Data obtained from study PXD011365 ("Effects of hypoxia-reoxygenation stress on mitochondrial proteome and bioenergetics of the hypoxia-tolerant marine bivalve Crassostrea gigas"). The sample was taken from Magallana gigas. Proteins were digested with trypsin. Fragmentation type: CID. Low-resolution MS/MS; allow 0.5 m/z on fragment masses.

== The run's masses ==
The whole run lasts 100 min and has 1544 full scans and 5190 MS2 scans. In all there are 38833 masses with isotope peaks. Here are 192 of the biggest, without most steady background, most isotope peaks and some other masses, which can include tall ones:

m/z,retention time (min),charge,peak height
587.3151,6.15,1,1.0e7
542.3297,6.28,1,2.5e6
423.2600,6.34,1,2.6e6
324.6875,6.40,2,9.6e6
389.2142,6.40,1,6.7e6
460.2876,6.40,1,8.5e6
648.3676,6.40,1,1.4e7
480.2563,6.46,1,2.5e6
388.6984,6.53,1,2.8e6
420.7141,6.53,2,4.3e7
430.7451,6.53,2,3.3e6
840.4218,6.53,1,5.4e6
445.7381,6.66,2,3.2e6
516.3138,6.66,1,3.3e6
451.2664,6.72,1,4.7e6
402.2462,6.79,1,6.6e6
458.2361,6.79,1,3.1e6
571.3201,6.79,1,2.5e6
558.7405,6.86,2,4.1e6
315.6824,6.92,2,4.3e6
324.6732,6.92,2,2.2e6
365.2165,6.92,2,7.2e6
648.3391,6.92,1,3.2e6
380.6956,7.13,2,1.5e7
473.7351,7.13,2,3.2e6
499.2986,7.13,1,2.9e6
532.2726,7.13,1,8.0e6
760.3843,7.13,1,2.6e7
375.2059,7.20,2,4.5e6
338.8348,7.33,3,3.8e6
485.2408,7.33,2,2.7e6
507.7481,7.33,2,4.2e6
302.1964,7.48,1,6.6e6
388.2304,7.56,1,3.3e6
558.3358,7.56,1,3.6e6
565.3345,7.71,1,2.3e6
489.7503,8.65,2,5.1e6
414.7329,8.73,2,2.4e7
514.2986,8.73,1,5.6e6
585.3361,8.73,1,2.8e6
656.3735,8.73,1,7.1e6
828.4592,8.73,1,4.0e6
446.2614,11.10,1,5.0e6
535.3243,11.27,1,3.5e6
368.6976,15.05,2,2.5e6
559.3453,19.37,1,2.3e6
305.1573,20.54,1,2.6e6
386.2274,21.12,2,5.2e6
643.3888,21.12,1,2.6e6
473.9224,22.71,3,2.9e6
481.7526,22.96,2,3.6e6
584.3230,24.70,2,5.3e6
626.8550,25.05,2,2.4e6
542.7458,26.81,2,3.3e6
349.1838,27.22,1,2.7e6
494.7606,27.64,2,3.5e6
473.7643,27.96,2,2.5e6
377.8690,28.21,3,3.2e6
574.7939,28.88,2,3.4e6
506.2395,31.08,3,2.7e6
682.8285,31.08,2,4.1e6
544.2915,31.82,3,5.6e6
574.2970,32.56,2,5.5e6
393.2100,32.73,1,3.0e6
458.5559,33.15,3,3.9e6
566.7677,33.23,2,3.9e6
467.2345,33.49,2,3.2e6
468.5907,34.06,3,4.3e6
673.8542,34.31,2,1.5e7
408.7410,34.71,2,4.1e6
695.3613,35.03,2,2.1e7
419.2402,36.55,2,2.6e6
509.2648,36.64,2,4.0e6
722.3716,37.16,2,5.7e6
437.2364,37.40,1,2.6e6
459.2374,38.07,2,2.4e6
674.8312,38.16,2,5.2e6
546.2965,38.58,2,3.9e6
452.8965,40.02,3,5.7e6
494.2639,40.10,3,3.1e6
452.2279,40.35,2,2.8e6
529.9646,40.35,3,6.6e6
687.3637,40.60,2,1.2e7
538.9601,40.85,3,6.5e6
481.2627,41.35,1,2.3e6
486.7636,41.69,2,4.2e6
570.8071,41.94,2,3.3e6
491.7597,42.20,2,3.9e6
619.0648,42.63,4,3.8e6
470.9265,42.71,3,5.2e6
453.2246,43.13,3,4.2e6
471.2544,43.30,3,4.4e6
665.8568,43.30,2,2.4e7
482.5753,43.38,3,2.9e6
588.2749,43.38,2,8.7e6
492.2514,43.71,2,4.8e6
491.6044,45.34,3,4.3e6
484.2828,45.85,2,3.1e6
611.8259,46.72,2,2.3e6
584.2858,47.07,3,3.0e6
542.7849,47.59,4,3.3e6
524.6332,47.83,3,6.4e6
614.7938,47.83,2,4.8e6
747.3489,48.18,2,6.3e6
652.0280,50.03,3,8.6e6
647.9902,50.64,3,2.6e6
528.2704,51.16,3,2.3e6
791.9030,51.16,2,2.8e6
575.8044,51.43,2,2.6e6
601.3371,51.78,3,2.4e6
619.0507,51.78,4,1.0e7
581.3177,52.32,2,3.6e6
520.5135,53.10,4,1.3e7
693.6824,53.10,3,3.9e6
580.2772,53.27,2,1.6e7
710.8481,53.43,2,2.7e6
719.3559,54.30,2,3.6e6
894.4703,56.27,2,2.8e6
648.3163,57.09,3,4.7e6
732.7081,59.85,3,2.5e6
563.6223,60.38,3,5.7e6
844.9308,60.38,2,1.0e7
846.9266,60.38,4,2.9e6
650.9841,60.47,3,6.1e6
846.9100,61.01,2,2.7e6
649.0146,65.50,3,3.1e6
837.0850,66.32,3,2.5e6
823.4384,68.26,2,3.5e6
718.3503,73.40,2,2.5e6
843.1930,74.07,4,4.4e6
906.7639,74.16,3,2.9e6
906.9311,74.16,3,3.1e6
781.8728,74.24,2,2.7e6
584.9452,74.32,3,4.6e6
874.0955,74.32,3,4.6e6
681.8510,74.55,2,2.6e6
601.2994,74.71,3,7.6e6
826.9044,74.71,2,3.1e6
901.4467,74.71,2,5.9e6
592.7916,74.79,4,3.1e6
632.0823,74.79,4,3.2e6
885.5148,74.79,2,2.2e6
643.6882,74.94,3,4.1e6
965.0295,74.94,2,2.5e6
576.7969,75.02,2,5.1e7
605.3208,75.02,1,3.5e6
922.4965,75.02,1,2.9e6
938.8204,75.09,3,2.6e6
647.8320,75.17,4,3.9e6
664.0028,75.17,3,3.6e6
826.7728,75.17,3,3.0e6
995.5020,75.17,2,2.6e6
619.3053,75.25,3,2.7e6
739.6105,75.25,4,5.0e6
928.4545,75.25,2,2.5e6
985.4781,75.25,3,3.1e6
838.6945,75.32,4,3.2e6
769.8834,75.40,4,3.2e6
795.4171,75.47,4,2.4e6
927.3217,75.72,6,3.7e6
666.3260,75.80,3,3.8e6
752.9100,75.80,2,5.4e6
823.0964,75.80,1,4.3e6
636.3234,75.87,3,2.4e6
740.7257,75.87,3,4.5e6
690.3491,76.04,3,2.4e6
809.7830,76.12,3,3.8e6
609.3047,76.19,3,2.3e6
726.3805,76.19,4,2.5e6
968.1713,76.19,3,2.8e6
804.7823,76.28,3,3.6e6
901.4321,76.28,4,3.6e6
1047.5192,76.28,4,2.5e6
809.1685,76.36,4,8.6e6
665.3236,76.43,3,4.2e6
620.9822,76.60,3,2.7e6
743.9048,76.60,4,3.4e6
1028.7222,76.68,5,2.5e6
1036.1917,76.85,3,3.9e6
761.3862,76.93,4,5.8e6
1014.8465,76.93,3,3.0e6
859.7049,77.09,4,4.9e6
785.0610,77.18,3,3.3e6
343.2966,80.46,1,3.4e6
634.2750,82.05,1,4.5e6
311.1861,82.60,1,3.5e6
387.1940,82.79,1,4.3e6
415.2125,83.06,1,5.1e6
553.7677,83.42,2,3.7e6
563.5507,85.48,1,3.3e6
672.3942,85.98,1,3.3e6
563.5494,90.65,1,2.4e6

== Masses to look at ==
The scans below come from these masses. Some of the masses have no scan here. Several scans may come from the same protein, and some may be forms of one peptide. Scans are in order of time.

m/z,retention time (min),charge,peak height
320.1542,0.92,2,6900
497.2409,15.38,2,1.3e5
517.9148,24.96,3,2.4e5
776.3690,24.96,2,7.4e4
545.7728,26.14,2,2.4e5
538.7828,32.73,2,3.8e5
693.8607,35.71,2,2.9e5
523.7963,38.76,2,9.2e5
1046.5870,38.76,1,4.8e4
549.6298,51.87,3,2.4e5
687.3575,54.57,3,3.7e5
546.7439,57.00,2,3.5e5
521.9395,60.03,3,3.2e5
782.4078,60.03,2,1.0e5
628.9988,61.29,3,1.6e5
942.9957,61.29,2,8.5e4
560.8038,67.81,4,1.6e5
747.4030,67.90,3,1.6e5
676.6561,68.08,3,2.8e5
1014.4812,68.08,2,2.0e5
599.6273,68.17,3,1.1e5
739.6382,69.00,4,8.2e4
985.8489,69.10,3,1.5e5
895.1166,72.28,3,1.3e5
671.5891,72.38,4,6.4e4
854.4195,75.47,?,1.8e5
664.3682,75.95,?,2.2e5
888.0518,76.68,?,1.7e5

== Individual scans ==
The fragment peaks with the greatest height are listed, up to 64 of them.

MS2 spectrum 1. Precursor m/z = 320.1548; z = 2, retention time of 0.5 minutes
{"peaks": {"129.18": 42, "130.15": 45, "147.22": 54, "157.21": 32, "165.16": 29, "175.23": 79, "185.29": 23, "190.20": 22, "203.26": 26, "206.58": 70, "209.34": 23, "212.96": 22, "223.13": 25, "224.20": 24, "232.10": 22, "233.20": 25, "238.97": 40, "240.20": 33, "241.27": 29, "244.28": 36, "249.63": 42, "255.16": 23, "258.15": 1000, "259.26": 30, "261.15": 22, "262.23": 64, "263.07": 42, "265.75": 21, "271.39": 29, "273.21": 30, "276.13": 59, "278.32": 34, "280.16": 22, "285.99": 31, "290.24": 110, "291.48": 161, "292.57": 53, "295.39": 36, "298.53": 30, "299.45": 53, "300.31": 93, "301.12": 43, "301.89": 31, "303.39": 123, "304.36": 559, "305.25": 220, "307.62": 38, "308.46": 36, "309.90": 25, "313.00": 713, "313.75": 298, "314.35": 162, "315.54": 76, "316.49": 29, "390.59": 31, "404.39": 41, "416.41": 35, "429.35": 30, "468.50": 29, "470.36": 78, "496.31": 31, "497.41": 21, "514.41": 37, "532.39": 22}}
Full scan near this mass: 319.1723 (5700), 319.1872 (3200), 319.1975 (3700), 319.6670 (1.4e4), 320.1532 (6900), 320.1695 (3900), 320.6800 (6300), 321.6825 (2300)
Ions assigned: no assignments
Proposed peptide: unknown

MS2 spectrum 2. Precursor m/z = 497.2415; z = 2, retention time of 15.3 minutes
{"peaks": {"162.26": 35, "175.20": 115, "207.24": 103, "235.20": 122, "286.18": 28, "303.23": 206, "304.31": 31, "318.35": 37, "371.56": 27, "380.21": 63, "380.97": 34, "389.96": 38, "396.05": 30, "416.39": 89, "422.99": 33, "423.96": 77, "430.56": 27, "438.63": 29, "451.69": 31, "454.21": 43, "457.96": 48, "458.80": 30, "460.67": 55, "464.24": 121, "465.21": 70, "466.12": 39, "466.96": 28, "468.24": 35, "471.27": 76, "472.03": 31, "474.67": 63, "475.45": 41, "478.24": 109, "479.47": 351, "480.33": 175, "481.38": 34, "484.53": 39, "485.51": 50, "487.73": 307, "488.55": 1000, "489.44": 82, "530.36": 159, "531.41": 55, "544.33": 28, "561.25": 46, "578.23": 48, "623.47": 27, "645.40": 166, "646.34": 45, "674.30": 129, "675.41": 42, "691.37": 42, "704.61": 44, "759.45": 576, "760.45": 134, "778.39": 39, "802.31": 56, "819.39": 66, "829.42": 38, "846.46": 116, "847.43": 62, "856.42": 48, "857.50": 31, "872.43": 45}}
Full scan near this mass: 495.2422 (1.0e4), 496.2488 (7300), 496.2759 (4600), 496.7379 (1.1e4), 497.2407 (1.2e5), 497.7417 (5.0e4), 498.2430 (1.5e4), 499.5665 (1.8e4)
Ions assigned:
  175.20 y1 +R
  303.23 y2 +Q
  416.39 y3 +I
  530.36 y4 +N
  645.40 y5 +D
  759.45 y6 +N
  846.46 y7 +S
  235.20 b2 +FS
  464.24 b4 +ND
  578.23 b5 +N
  691.37 b6 +I
  819.39 b7 +Q
  286.18 y2-NH3
  829.42 y7-NH3
  561.25 b5-NH3
  674.30 b6-NH3
  802.31 b7-NH3
  207.24 a2
  488.55 p-H2O^2
  531.41 y4 M+1
  646.34 y5 M+1
  675.41 b6-NH3 M+1
  760.45 y6 M+1
  847.43 y7 M+1
Proposed peptide: FSNDNIQR
Probability: 99%
Other possibilities: none in contention
From: Tektin (A0A8W8II07, Magallana gigas)

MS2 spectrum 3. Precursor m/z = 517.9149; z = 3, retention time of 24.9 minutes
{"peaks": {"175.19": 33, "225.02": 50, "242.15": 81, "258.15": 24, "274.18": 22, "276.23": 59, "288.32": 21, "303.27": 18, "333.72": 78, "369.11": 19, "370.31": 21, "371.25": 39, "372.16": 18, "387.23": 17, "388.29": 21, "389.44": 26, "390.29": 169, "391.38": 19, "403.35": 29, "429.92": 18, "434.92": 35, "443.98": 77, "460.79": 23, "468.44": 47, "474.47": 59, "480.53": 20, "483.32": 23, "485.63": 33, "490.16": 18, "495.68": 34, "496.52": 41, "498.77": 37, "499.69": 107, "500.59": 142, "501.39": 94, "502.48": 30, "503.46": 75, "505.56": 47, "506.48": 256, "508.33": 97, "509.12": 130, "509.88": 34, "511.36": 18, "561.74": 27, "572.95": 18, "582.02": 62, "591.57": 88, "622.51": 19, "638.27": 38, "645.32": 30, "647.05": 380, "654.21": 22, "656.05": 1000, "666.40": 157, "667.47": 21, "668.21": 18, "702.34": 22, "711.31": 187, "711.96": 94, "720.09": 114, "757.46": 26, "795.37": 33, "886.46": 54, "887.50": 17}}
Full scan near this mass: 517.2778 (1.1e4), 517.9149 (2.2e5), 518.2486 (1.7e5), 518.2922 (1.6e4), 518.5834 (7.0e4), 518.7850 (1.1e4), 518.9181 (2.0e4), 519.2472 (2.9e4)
Ions assigned:
  175.19 y1 +R
  276.23 y2 +T
  390.29 y3 +N
  666.40 y5 +FE
  333.72 y5^2
  795.37 y6 +E
  591.57 y9^2 +KEE
  656.05 y10^2 +E
  720.09 y11^2 +Q
  242.15 b2 +LQ
  371.25 b3 +E
  757.46 b6 +KEE
  886.46 b7 +E
  582.02 b9^2 +FE
  647.05 y10-H2O^2
  508.33 b8-H2O^2
  391.38 y3 M+1
  667.47 y5 M+1
  887.50 b7 M+1
Proposed peptide: LQEKEEEFENTR
Probability: 99%
Other possibilities: none in contention
From: Paramyosin (A0A8W8M4N2, Magallana gigas)

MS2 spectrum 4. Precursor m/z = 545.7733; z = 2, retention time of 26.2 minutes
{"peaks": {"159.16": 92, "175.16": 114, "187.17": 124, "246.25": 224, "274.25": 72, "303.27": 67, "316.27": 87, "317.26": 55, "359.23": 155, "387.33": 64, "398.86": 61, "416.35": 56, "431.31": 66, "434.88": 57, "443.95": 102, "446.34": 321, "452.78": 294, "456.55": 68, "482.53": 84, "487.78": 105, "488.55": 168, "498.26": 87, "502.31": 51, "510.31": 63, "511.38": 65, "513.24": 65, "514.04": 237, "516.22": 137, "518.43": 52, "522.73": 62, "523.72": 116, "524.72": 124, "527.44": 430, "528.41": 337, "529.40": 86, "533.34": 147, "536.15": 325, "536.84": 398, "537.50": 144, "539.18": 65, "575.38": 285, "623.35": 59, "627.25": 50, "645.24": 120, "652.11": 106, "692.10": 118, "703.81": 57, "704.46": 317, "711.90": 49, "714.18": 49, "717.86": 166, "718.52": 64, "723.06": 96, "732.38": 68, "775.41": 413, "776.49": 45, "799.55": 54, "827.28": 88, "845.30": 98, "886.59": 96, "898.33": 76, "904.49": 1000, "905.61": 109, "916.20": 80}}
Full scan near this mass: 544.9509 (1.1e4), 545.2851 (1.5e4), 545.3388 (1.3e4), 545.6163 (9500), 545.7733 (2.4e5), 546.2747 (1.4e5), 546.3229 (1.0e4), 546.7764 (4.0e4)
Ions assigned:
  175.16 y1 +R
  246.25 y2 +A
  446.34 y4 +SL
  575.38 y5 +E
  704.46 y6 +E
  775.41 y7 +A
  904.49 y8 +E
  452.78 y8^2
  502.31 y9^2 +V
  187.17 b2 +SV
  316.27 b3 +E
  387.33 b4 +A
  516.22 b5 +E
  645.24 b6 +E
  732.38 b7 +S
  845.30 b8 +L
  443.95 y8-H2O^2
  498.26 b5-H2O
  627.25 b6-H2O
  159.16 a2
  359.23 y3 or a4
  536.84 p-H2O^2
  776.49 y7 M+1
  905.61 y8 M+1
Proposed peptide: SVEAEESLAR
Probability: 99%
Other possibilities: none in contention
From: non-specific serine/threonine protein kinase (A0A8W8IFC9, Magallana gigas)

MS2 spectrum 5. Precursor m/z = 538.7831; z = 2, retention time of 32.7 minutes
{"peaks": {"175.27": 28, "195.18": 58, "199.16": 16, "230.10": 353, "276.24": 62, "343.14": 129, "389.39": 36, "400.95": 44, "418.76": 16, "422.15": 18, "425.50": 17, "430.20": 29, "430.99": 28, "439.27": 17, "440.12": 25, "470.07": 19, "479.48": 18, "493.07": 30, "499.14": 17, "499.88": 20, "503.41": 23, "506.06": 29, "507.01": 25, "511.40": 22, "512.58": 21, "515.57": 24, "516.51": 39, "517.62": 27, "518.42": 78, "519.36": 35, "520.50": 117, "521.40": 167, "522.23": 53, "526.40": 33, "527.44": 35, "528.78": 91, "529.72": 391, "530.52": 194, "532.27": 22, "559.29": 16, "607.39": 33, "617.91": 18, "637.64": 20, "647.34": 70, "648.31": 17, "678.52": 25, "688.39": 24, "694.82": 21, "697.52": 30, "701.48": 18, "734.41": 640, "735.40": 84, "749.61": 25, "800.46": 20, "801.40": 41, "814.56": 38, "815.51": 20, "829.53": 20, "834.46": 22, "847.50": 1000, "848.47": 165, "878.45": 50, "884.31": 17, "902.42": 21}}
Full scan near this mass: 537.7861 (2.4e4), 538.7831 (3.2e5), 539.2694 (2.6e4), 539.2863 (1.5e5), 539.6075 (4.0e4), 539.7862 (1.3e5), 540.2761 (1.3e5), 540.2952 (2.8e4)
Ions assigned:
  175.27 y1 +R
  276.24 y2 +T
  389.39 y3 +L
  518.42 y4 +E
  647.34 y5 +E
  734.41 y6 +S
  847.50 y7 +I
  230.10 b2 +TQ
  343.14 b3 +I
  430.20 b4 +S
  559.29 b5 +E
  688.39 b6 +E
  801.40 b7 +L
  902.42 b8 +T
  529.72 p-H2O^2
  519.36 y4 M+1
  648.31 y5 M+1
  735.40 y6 M+1
  848.47 y7 M+1
Proposed peptide: TQISEELTR
Probability: 99%
Other possibilities: none in contention
From: non-specific serine/threonine protein kinase (A0A8W8IFC9, Magallana gigas)

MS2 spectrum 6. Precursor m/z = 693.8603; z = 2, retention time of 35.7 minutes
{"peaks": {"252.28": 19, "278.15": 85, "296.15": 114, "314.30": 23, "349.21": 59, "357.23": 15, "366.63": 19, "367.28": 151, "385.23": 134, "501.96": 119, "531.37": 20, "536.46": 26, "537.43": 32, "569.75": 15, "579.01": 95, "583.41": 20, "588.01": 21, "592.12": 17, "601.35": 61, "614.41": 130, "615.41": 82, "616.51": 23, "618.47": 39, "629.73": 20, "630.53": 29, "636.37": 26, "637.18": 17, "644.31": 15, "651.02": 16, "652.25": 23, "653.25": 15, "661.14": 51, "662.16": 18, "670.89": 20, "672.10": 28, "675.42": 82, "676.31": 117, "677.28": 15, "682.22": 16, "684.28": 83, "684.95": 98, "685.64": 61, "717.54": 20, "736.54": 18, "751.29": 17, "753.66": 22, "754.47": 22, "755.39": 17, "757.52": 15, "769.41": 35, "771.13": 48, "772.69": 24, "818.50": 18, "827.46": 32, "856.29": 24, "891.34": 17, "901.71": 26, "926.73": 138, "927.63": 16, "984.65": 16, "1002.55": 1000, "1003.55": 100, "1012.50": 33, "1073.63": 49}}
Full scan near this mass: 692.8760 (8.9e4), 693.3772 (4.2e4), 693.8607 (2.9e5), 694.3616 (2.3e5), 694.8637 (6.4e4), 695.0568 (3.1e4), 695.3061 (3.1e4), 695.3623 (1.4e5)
Ions assigned:
  531.37 y5
  618.47 y6 +S
  717.54 y7 +V
  1002.55 y10 +PST
  501.96 y10^2
  1073.63 y11 +A
  537.43 y11^2
  588.01 y12^2 +T
  636.37 y13^2 +P
  314.30 b3 +DPT
  385.23 b4 +A
  769.41 b8
  856.29 b9 +S
  1012.50 b11 +GV
  601.35 y6-NH3
  579.01 y12-H2O^2
  296.15 b3-H2O
  367.28 b4-H2O
  652.25 b7-H2O
  684.95 p-H2O^2
  1003.55 y10 M+1
Proposed peptide: DPTAPSTVSGVEVK
Probability: 99%
Other possibilities: none in contention
From: Uncharacterized protein (A0A8W8NR62, Magallana gigas)

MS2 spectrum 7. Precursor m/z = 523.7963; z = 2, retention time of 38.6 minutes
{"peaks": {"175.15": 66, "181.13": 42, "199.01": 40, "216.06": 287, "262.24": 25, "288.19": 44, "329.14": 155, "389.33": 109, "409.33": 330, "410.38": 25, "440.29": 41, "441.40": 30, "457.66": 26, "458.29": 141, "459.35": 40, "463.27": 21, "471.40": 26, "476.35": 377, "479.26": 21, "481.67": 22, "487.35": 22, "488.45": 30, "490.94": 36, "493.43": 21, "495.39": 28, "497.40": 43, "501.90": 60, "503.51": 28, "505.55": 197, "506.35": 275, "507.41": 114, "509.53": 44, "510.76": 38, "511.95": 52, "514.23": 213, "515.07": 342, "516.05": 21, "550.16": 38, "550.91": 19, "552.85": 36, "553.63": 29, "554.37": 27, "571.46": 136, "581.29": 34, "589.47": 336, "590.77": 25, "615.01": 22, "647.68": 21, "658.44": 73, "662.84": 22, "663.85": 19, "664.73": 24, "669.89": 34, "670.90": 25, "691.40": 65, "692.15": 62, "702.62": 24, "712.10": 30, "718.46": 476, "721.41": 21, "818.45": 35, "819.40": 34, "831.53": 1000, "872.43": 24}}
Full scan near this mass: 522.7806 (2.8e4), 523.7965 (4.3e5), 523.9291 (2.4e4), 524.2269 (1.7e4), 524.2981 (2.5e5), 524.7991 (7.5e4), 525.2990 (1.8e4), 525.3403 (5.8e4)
Ions assigned:
  175.15 y1 +R
  288.19 y2 +I
  389.33 y3 +T
  476.35 y4 +S
  589.47 y5 +I
  718.46 y6 +E
  831.53 y7 +L
  216.06 b2 +SQ
  329.14 b3 +L
  458.29 b4 +E
  658.44 b6 +IS
  872.43 b8 +TI
  440.29 b4-H2O
  554.37 b5-NH3
  571.46 b5 or y5-H2O
  515.07 p-H2O^2
Proposed peptide: SQLEISTIR
Probability: 99%
Other possibilities: none in contention
From: Paramyosin (A0A8W8M4N2, Magallana gigas)

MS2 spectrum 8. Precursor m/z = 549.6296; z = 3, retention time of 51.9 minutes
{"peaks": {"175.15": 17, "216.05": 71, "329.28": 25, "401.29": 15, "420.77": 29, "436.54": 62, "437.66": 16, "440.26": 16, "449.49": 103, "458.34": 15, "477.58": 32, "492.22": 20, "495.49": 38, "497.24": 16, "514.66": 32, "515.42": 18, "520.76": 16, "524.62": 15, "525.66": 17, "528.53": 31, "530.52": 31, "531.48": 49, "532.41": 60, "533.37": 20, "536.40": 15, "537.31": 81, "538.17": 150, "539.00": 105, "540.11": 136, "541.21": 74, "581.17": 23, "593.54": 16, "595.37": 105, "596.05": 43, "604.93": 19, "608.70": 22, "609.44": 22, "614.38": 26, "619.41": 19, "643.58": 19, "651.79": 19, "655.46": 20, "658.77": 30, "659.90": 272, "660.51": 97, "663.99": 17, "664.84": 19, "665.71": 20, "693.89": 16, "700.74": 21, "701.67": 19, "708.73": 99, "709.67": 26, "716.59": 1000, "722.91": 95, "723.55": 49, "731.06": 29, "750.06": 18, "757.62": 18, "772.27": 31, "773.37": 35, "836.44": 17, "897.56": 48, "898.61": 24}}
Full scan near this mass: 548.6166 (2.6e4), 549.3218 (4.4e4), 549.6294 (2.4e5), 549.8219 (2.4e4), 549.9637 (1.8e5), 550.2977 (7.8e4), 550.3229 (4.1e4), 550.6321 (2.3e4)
Ions assigned:
  532.41 y4
  495.49 y8^2
  595.37 y10^2 +IS
  659.90 y11^2 +E
  716.59 y12^2 +L
  216.05 b2 +SQ
  329.28 b3 +L
  533.37 y4 M+1
Proposed peptide: SQLEISTIRSEIDR
Probability: 99%
Other possibilities: none in contention
From: Paramyosin (A0A8W8M4N2, Magallana gigas)

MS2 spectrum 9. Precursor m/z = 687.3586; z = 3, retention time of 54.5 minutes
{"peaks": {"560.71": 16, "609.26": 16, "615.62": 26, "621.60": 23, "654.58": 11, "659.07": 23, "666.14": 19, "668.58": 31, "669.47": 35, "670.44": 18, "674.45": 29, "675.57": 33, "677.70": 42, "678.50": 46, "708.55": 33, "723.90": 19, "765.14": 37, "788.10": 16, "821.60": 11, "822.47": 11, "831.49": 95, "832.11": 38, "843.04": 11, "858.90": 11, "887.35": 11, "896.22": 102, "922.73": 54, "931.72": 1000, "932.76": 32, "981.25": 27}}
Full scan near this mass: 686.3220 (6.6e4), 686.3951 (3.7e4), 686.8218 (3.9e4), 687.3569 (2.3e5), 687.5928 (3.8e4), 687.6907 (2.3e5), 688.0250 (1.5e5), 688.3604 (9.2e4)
Ions assigned:
  831.49 y14^2
  896.22 y15^2 +E
  931.72 y16^2 +A
  981.25 y17^2 +V
Proposed peptide: VVAESQTEISEVEQDLKR
Probability: 99%
Other possibilities: none in contention
From: non-specific serine/threonine protein kinase (A0A8W8IFC9, Magallana gigas)

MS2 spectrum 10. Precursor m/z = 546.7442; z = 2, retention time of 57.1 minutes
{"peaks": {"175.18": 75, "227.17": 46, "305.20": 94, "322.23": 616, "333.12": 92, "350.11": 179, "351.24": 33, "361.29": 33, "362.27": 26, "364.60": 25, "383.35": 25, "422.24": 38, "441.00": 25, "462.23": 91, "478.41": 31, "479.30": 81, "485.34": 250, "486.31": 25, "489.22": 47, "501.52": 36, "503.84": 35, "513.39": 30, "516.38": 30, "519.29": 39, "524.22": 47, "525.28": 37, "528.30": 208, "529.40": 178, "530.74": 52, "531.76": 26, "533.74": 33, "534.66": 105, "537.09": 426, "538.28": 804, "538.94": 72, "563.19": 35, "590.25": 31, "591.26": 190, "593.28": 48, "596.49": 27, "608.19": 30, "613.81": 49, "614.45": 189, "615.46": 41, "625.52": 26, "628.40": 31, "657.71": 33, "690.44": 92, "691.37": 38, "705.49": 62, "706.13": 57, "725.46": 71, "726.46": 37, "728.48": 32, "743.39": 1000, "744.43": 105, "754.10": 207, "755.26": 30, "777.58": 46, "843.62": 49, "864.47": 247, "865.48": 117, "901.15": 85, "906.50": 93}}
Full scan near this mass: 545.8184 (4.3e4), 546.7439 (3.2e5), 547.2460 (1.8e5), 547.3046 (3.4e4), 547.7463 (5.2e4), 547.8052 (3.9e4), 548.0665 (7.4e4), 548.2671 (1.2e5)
Ions assigned:
  175.18 y1 +R
  485.34 y3 +YF
  614.45 y4 +E
  743.39 y5 +E
  906.50 y6 +Y
  350.11 b2 +WY
  479.30 b3 +E
  305.20 y2-NH3
  725.46 y5-H2O
  462.23 b3-NH3
  590.25 b4-H2O
  322.23 y2 or a2
  351.24 b2 M+1
  486.31 y3 M+1
  615.46 y4 M+1
  744.43 y5 M+1
Proposed peptide: WYEEYFR
Probability: 99%
Other possibilities: none in contention
From: Metabotropic glutamate receptor 2 (CGI_10007225, K1QQK5, Magallana gigas)

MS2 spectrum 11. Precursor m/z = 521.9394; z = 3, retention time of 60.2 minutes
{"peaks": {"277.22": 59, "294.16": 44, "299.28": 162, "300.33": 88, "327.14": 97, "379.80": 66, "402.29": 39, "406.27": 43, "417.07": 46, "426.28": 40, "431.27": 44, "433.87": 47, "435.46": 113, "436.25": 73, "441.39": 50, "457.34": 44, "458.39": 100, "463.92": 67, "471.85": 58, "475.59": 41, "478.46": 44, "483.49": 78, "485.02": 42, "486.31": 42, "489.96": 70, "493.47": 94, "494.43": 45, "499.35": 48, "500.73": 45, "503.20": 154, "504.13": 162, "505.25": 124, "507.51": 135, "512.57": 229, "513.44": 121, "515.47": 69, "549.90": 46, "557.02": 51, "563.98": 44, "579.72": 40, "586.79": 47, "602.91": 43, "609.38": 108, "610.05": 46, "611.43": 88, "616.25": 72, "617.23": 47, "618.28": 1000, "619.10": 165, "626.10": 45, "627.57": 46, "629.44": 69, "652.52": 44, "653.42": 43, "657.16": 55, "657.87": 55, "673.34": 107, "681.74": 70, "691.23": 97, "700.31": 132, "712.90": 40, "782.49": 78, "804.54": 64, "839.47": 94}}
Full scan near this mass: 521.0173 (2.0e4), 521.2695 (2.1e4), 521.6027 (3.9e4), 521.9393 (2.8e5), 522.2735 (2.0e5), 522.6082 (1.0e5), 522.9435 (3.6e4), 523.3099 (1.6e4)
Ions assigned:
  611.43 y5
  493.47 y9^2
  691.23 b6
  804.54 b7 +L
  673.34 b6-H2O
Proposed peptide: HYYIGGLFGIHER at M+2
Probability: 99%
Other possibilities: none in contention
From: Metabotropic glutamate receptor 2 (CGI_10007225, K1QQK5, Magallana gigas)

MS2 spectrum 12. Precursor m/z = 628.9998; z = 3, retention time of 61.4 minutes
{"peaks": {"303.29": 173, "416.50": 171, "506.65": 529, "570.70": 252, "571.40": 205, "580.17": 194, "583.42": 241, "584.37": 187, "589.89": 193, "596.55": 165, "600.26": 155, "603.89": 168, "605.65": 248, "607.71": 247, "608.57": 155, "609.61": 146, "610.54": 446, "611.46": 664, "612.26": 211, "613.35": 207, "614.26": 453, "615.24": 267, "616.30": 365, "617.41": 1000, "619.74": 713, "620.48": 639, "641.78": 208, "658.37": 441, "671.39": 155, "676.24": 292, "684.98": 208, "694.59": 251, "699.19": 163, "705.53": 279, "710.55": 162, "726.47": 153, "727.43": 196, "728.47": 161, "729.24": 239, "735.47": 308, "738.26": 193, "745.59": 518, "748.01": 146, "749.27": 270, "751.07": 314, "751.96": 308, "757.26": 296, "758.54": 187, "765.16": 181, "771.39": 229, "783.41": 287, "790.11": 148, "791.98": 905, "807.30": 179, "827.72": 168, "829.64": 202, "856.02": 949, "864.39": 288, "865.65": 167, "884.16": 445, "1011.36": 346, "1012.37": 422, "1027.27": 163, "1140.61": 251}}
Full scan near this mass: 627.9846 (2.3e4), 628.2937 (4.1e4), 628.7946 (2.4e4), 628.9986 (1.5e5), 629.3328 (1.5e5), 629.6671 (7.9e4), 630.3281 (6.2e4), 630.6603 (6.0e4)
Ions assigned:
  303.29 y2 +QR
  658.37 y5 +NQI
  745.59 y6 +S
  829.64 y14^2
  583.42 b5
  783.41 b7 +SI
  1140.61 b10 +EDL
  570.70 b10^2
  614.26 b11^2 +S
  671.39 b12^2 +N
  735.47 b13^2 +Q
  791.98 b14^2 +I
  856.02 b15^2 +Q
  727.43 y6-H2O
  726.47 b13-H2O^2
Proposed peptide: LNNQLSIEDLSNQIQR
Probability: 90%
Other possibilities: none in contention
From: non-specific serine/threonine protein kinase (A0A8W8IFC9, Magallana gigas)

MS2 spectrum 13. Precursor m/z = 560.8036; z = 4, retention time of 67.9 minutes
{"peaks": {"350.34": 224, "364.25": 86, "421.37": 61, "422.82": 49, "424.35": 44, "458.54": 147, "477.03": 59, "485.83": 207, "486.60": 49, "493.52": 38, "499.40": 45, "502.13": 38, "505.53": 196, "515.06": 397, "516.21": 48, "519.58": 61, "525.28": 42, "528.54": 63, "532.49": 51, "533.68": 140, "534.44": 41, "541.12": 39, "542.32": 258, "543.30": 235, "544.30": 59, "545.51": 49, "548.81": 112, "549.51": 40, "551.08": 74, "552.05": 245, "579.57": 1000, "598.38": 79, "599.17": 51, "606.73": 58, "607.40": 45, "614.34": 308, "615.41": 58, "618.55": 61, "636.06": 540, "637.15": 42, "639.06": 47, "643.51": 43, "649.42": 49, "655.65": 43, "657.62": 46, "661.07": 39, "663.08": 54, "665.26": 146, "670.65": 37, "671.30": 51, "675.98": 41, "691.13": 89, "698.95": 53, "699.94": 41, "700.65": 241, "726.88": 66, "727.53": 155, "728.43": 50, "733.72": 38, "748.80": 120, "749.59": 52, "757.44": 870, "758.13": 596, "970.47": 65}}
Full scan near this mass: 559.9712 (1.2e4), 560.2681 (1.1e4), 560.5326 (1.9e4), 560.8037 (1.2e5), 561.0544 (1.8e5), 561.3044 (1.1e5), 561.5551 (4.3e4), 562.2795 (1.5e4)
Ions assigned:
  458.54 y9^2
  515.06 y10^2 +I
  579.57 y11^2 +E
  636.06 y12^2 +L
  700.65 y13^2 +E
  757.44 y14^2 +N
  505.53 y14^3
  499.40 b4
  614.34 b5 +D
  727.53 b6 +I
  364.25 b6^2
  970.47 b8 +NE
  485.83 b8^2
  542.32 b9^2 +L
  615.41 b5 M+1
  728.43 b6 M+1
Proposed peptide: KLEQDINELEIALDAANRGK
Probability: 99%
Other possibilities: none in contention
From: Paramyosin (A0A8W8M4N2, Magallana gigas)

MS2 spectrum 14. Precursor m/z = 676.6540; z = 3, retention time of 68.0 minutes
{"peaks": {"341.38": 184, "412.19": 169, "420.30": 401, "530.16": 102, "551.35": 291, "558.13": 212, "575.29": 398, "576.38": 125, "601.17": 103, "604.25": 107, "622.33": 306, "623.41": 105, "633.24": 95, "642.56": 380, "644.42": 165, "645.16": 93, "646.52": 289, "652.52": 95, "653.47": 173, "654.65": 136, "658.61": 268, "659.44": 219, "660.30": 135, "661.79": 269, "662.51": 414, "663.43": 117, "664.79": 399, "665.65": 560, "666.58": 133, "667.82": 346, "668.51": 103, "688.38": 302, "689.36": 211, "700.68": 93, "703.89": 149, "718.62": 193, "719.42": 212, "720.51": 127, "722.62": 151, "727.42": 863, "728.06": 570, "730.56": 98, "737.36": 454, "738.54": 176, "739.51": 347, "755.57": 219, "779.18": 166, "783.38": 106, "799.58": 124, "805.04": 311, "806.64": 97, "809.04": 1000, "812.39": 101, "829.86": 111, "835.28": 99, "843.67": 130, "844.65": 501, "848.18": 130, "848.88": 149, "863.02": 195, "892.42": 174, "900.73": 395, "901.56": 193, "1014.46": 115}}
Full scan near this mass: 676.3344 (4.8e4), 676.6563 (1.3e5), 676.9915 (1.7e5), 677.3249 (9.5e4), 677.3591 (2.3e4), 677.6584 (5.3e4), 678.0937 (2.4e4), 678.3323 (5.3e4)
Ions assigned:
  420.30 y4
  551.35 y5 +M
  622.33 y6 +A
  737.36 y7 +D
  642.56 y12^2
  727.42 y14^2 +IG
  809.04 y15^2 +Y
  844.65 y16^2 +A
  341.38 b3 +NLL
  412.19 b4 +A
  575.29 b5 +Y
  688.38 b6 +I
  646.52 b12^2
  703.89 b13^2 +D
  739.51 b14^2 +A
  805.04 b15^2 +M
  900.73 y17^2 or y8
  1014.46 y9 or b10
  576.38 b5 M+1
  623.41 y6 M+1
  738.54 y7 M+1
Proposed peptide: NLLAYIGPGDNYDAMSSAR
Probability: 99%
Other possibilities: none in contention
From: Metabotropic glutamate receptor 2 (CGI_10007225, K1QQK5, Magallana gigas)

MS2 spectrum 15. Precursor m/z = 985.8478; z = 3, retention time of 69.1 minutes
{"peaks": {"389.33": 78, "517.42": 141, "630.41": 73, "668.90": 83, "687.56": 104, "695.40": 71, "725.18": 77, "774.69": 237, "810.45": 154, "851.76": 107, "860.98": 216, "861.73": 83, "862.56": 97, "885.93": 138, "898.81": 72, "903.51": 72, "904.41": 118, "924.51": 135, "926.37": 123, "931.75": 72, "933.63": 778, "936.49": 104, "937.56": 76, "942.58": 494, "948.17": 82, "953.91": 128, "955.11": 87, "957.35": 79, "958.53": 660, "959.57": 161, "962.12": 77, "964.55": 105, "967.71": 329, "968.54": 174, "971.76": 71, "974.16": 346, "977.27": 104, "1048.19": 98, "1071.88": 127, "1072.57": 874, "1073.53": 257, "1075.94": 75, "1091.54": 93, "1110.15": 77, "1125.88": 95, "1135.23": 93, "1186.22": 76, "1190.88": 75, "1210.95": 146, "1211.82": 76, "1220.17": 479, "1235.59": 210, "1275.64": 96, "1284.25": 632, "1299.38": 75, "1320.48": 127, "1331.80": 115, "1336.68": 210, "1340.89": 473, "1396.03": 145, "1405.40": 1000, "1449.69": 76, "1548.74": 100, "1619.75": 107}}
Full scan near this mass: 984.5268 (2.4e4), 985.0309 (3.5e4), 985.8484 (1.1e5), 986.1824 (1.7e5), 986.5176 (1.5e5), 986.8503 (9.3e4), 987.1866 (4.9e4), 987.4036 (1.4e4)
Ions assigned:
  389.33 y3 +LEK
  517.42 y4 +Q
  630.41 y5 +L
  958.53 y9
  1072.57 y10 +N
  1235.59 y11 +Y
  1336.68 y12 +T
  668.90 y12^2
  948.17 y26^3
  1449.69 b13
  1548.74 b14 +V
  1619.75 b15 +A
  810.45 b15^2
  860.98 b16^2 +T
  942.58 b17^2 +Y
  1048.19 b19^2 +NP
  1091.54 b20^2 +S
  1135.23 b21^2 +S
  1220.17 b23^2 +GL
  1284.25 b24^2 +Q
  1340.89 b25^2 +L
  1405.40 b26^2 +E
  695.40 y13-H2O^2
  974.16 y18-H2O^2
  933.63 b17-H2O^2
  1331.80 b25-H2O^2
  904.41 b8 or y25-H2O^3
  1275.64 b24-NH3^2 or b24-H2O^2
  959.57 y9 M+1
  1073.53 y10 M+1
Proposed peptide: ILLYDASKSESIEVATYNPSSGLQLEK
Probability: 99%
Other possibilities: none in contention
From: Metabotropic glutamate receptor 2 (CGI_10007225, K1QQK5, Magallana gigas)

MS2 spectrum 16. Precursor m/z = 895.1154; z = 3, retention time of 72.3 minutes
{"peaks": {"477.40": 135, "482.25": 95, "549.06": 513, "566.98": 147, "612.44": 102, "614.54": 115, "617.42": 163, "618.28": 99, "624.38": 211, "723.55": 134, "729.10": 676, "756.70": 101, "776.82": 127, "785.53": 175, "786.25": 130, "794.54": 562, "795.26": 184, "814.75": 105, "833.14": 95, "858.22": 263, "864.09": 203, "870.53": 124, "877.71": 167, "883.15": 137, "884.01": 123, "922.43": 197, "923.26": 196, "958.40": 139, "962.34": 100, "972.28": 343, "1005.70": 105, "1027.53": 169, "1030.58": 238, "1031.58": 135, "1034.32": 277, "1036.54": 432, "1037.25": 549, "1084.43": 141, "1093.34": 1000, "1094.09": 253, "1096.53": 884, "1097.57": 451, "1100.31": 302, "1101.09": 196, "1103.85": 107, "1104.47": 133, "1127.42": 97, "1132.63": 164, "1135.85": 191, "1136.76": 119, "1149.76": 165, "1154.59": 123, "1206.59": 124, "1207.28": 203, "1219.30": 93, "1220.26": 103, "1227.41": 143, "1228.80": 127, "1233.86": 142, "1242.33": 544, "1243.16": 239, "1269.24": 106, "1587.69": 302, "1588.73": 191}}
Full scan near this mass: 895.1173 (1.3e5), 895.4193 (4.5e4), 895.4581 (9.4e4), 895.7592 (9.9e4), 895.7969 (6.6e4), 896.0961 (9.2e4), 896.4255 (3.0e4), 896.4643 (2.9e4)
Ions assigned:
  477.40 y4
  624.38 y5 +F
  870.53 y7 +FV
  1096.53 y9 +PE
  549.06 y9^2
  1227.41 y10 +M
  614.54 y10^2
  756.70 y12^2 +RE
  814.75 y13^2 +D
  858.22 y14^2 +S
  922.43 y15^2 +E
  972.28 y16^2 +V
  1036.54 y17^2 +E
  1093.34 y18^2 +I
  1149.76 y19^2 +L
  1206.59 y20^2 +N
  1242.33 y21^2 +A
  612.44 b6
  1587.69 b14
  794.54 b14^2
  1030.58 b18^2
  1104.47 b19^2 +F
  1154.59 b20^2 +T
  1269.24 b22^2 +QT
  482.25 b5-NH3
  785.53 b14-H2O^2
  729.10 b13^2 or y18^3
  1097.57 y9 M+1
  1588.73 b14 M+1
Proposed peptide: VTANLIEVESDREMPEFVFTQTK
Probability: 99%
Other possibilities: none in contention
From: Transglutaminase-like domain-containing protein (A0A8W8ILL9, Magallana gigas)

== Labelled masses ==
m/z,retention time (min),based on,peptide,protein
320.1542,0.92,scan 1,unassigned,-
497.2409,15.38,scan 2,FSNDNIQR,Tektin (A0A8W8II07)
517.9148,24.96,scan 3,LQEKEEEFENTR,Paramyosin (A0A8W8M4N2)
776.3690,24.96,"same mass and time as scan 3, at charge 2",LQEKEEEFENTR,Paramyosin (A0A8W8M4N2)
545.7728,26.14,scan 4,SVEAEESLAR,non-specific serine/threonine protein kinase (A0A8W8IFC9)
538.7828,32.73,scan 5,TQISEELTR,non-specific serine/threonine protein kinase (A0A8W8IFC9)
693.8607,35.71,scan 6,DPTAPSTVSGVEVK,Uncharacterized protein (A0A8W8NR62)
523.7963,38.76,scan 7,SQLEISTIR,Paramyosin (A0A8W8M4N2)
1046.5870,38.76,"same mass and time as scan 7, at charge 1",SQLEISTIR,Paramyosin (A0A8W8M4N2)
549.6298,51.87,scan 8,SQLEISTIRSEIDR,Paramyosin (A0A8W8M4N2)
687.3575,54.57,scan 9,VVAESQTEISEVEQDLKR,non-specific serine/threonine protein kinase (A0A8W8IFC9)
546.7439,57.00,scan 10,WYEEYFR,Metabotropic glutamate receptor 2 (K1QQK5)
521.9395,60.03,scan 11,HYYIGGLFGIHER at M+2,Metabotropic glutamate receptor 2 (K1QQK5)
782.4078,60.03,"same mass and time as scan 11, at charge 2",HYYIGGLFGIHER at M+2,Metabotropic glutamate receptor 2 (K1QQK5)
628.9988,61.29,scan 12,LNNQLSIEDLSNQIQR,non-specific serine/threonine protein kinase (A0A8W8IFC9)
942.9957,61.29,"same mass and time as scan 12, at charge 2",LNNQLSIEDLSNQIQR,non-specific serine/threonine protein kinase (A0A8W8IFC9)
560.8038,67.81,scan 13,KLEQDINELEIALDAANRGK,Paramyosin (A0A8W8M4N2)
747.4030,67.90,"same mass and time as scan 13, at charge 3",KLEQDINELEIALDAANRGK,Paramyosin (A0A8W8M4N2)
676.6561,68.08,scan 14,NLLAYIGPGDNYDAMSSAR,Metabotropic glutamate receptor 2 (K1QQK5)
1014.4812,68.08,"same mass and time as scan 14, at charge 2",NLLAYIGPGDNYDAMSSAR,Metabotropic glutamate receptor 2 (K1QQK5)
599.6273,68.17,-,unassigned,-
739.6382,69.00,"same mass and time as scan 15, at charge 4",ILLYDASKSESIEVATYNPSSGLQLEK,Metabotropic glutamate receptor 2 (K1QQK5)
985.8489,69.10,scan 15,ILLYDASKSESIEVATYNPSSGLQLEK,Metabotropic glutamate receptor 2 (K1QQK5)
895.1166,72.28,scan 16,VTANLIEVESDREMPEFVFTQTK,Transglutaminase-like domain-containing protein (A0A8W8ILL9)
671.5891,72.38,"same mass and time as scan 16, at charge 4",VTANLIEVESDREMPEFVFTQTK,Transglutaminase-like domain-containing protein (A0A8W8ILL9)
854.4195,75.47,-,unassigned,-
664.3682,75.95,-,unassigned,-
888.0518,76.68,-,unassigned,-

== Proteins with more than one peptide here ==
- Scans 3, 7, 8 and 13: 4 peptides of Paramyosin (A0A8W8M4N2, Magallana gigas). These scans cover residues 3-16, 18-29 and 59-78 of its 415 residues.
- Scans 4, 5, 9 and 12: 4 peptides of non-specific serine/threonine protein kinase (A0A8W8IFC9, Magallana gigas). These scans cover residues 498-515, 687-696, 733-748 and 885-893 of its 1818 residues.
- Scans 10, 11, 14 and 15: 4 peptides of Metabotropic glutamate receptor 2 (CGI_10007225, K1QQK5, Magallana gigas). These scans cover residues 48-60, 137-155, 281-287 and 389-415 of its 916 residues.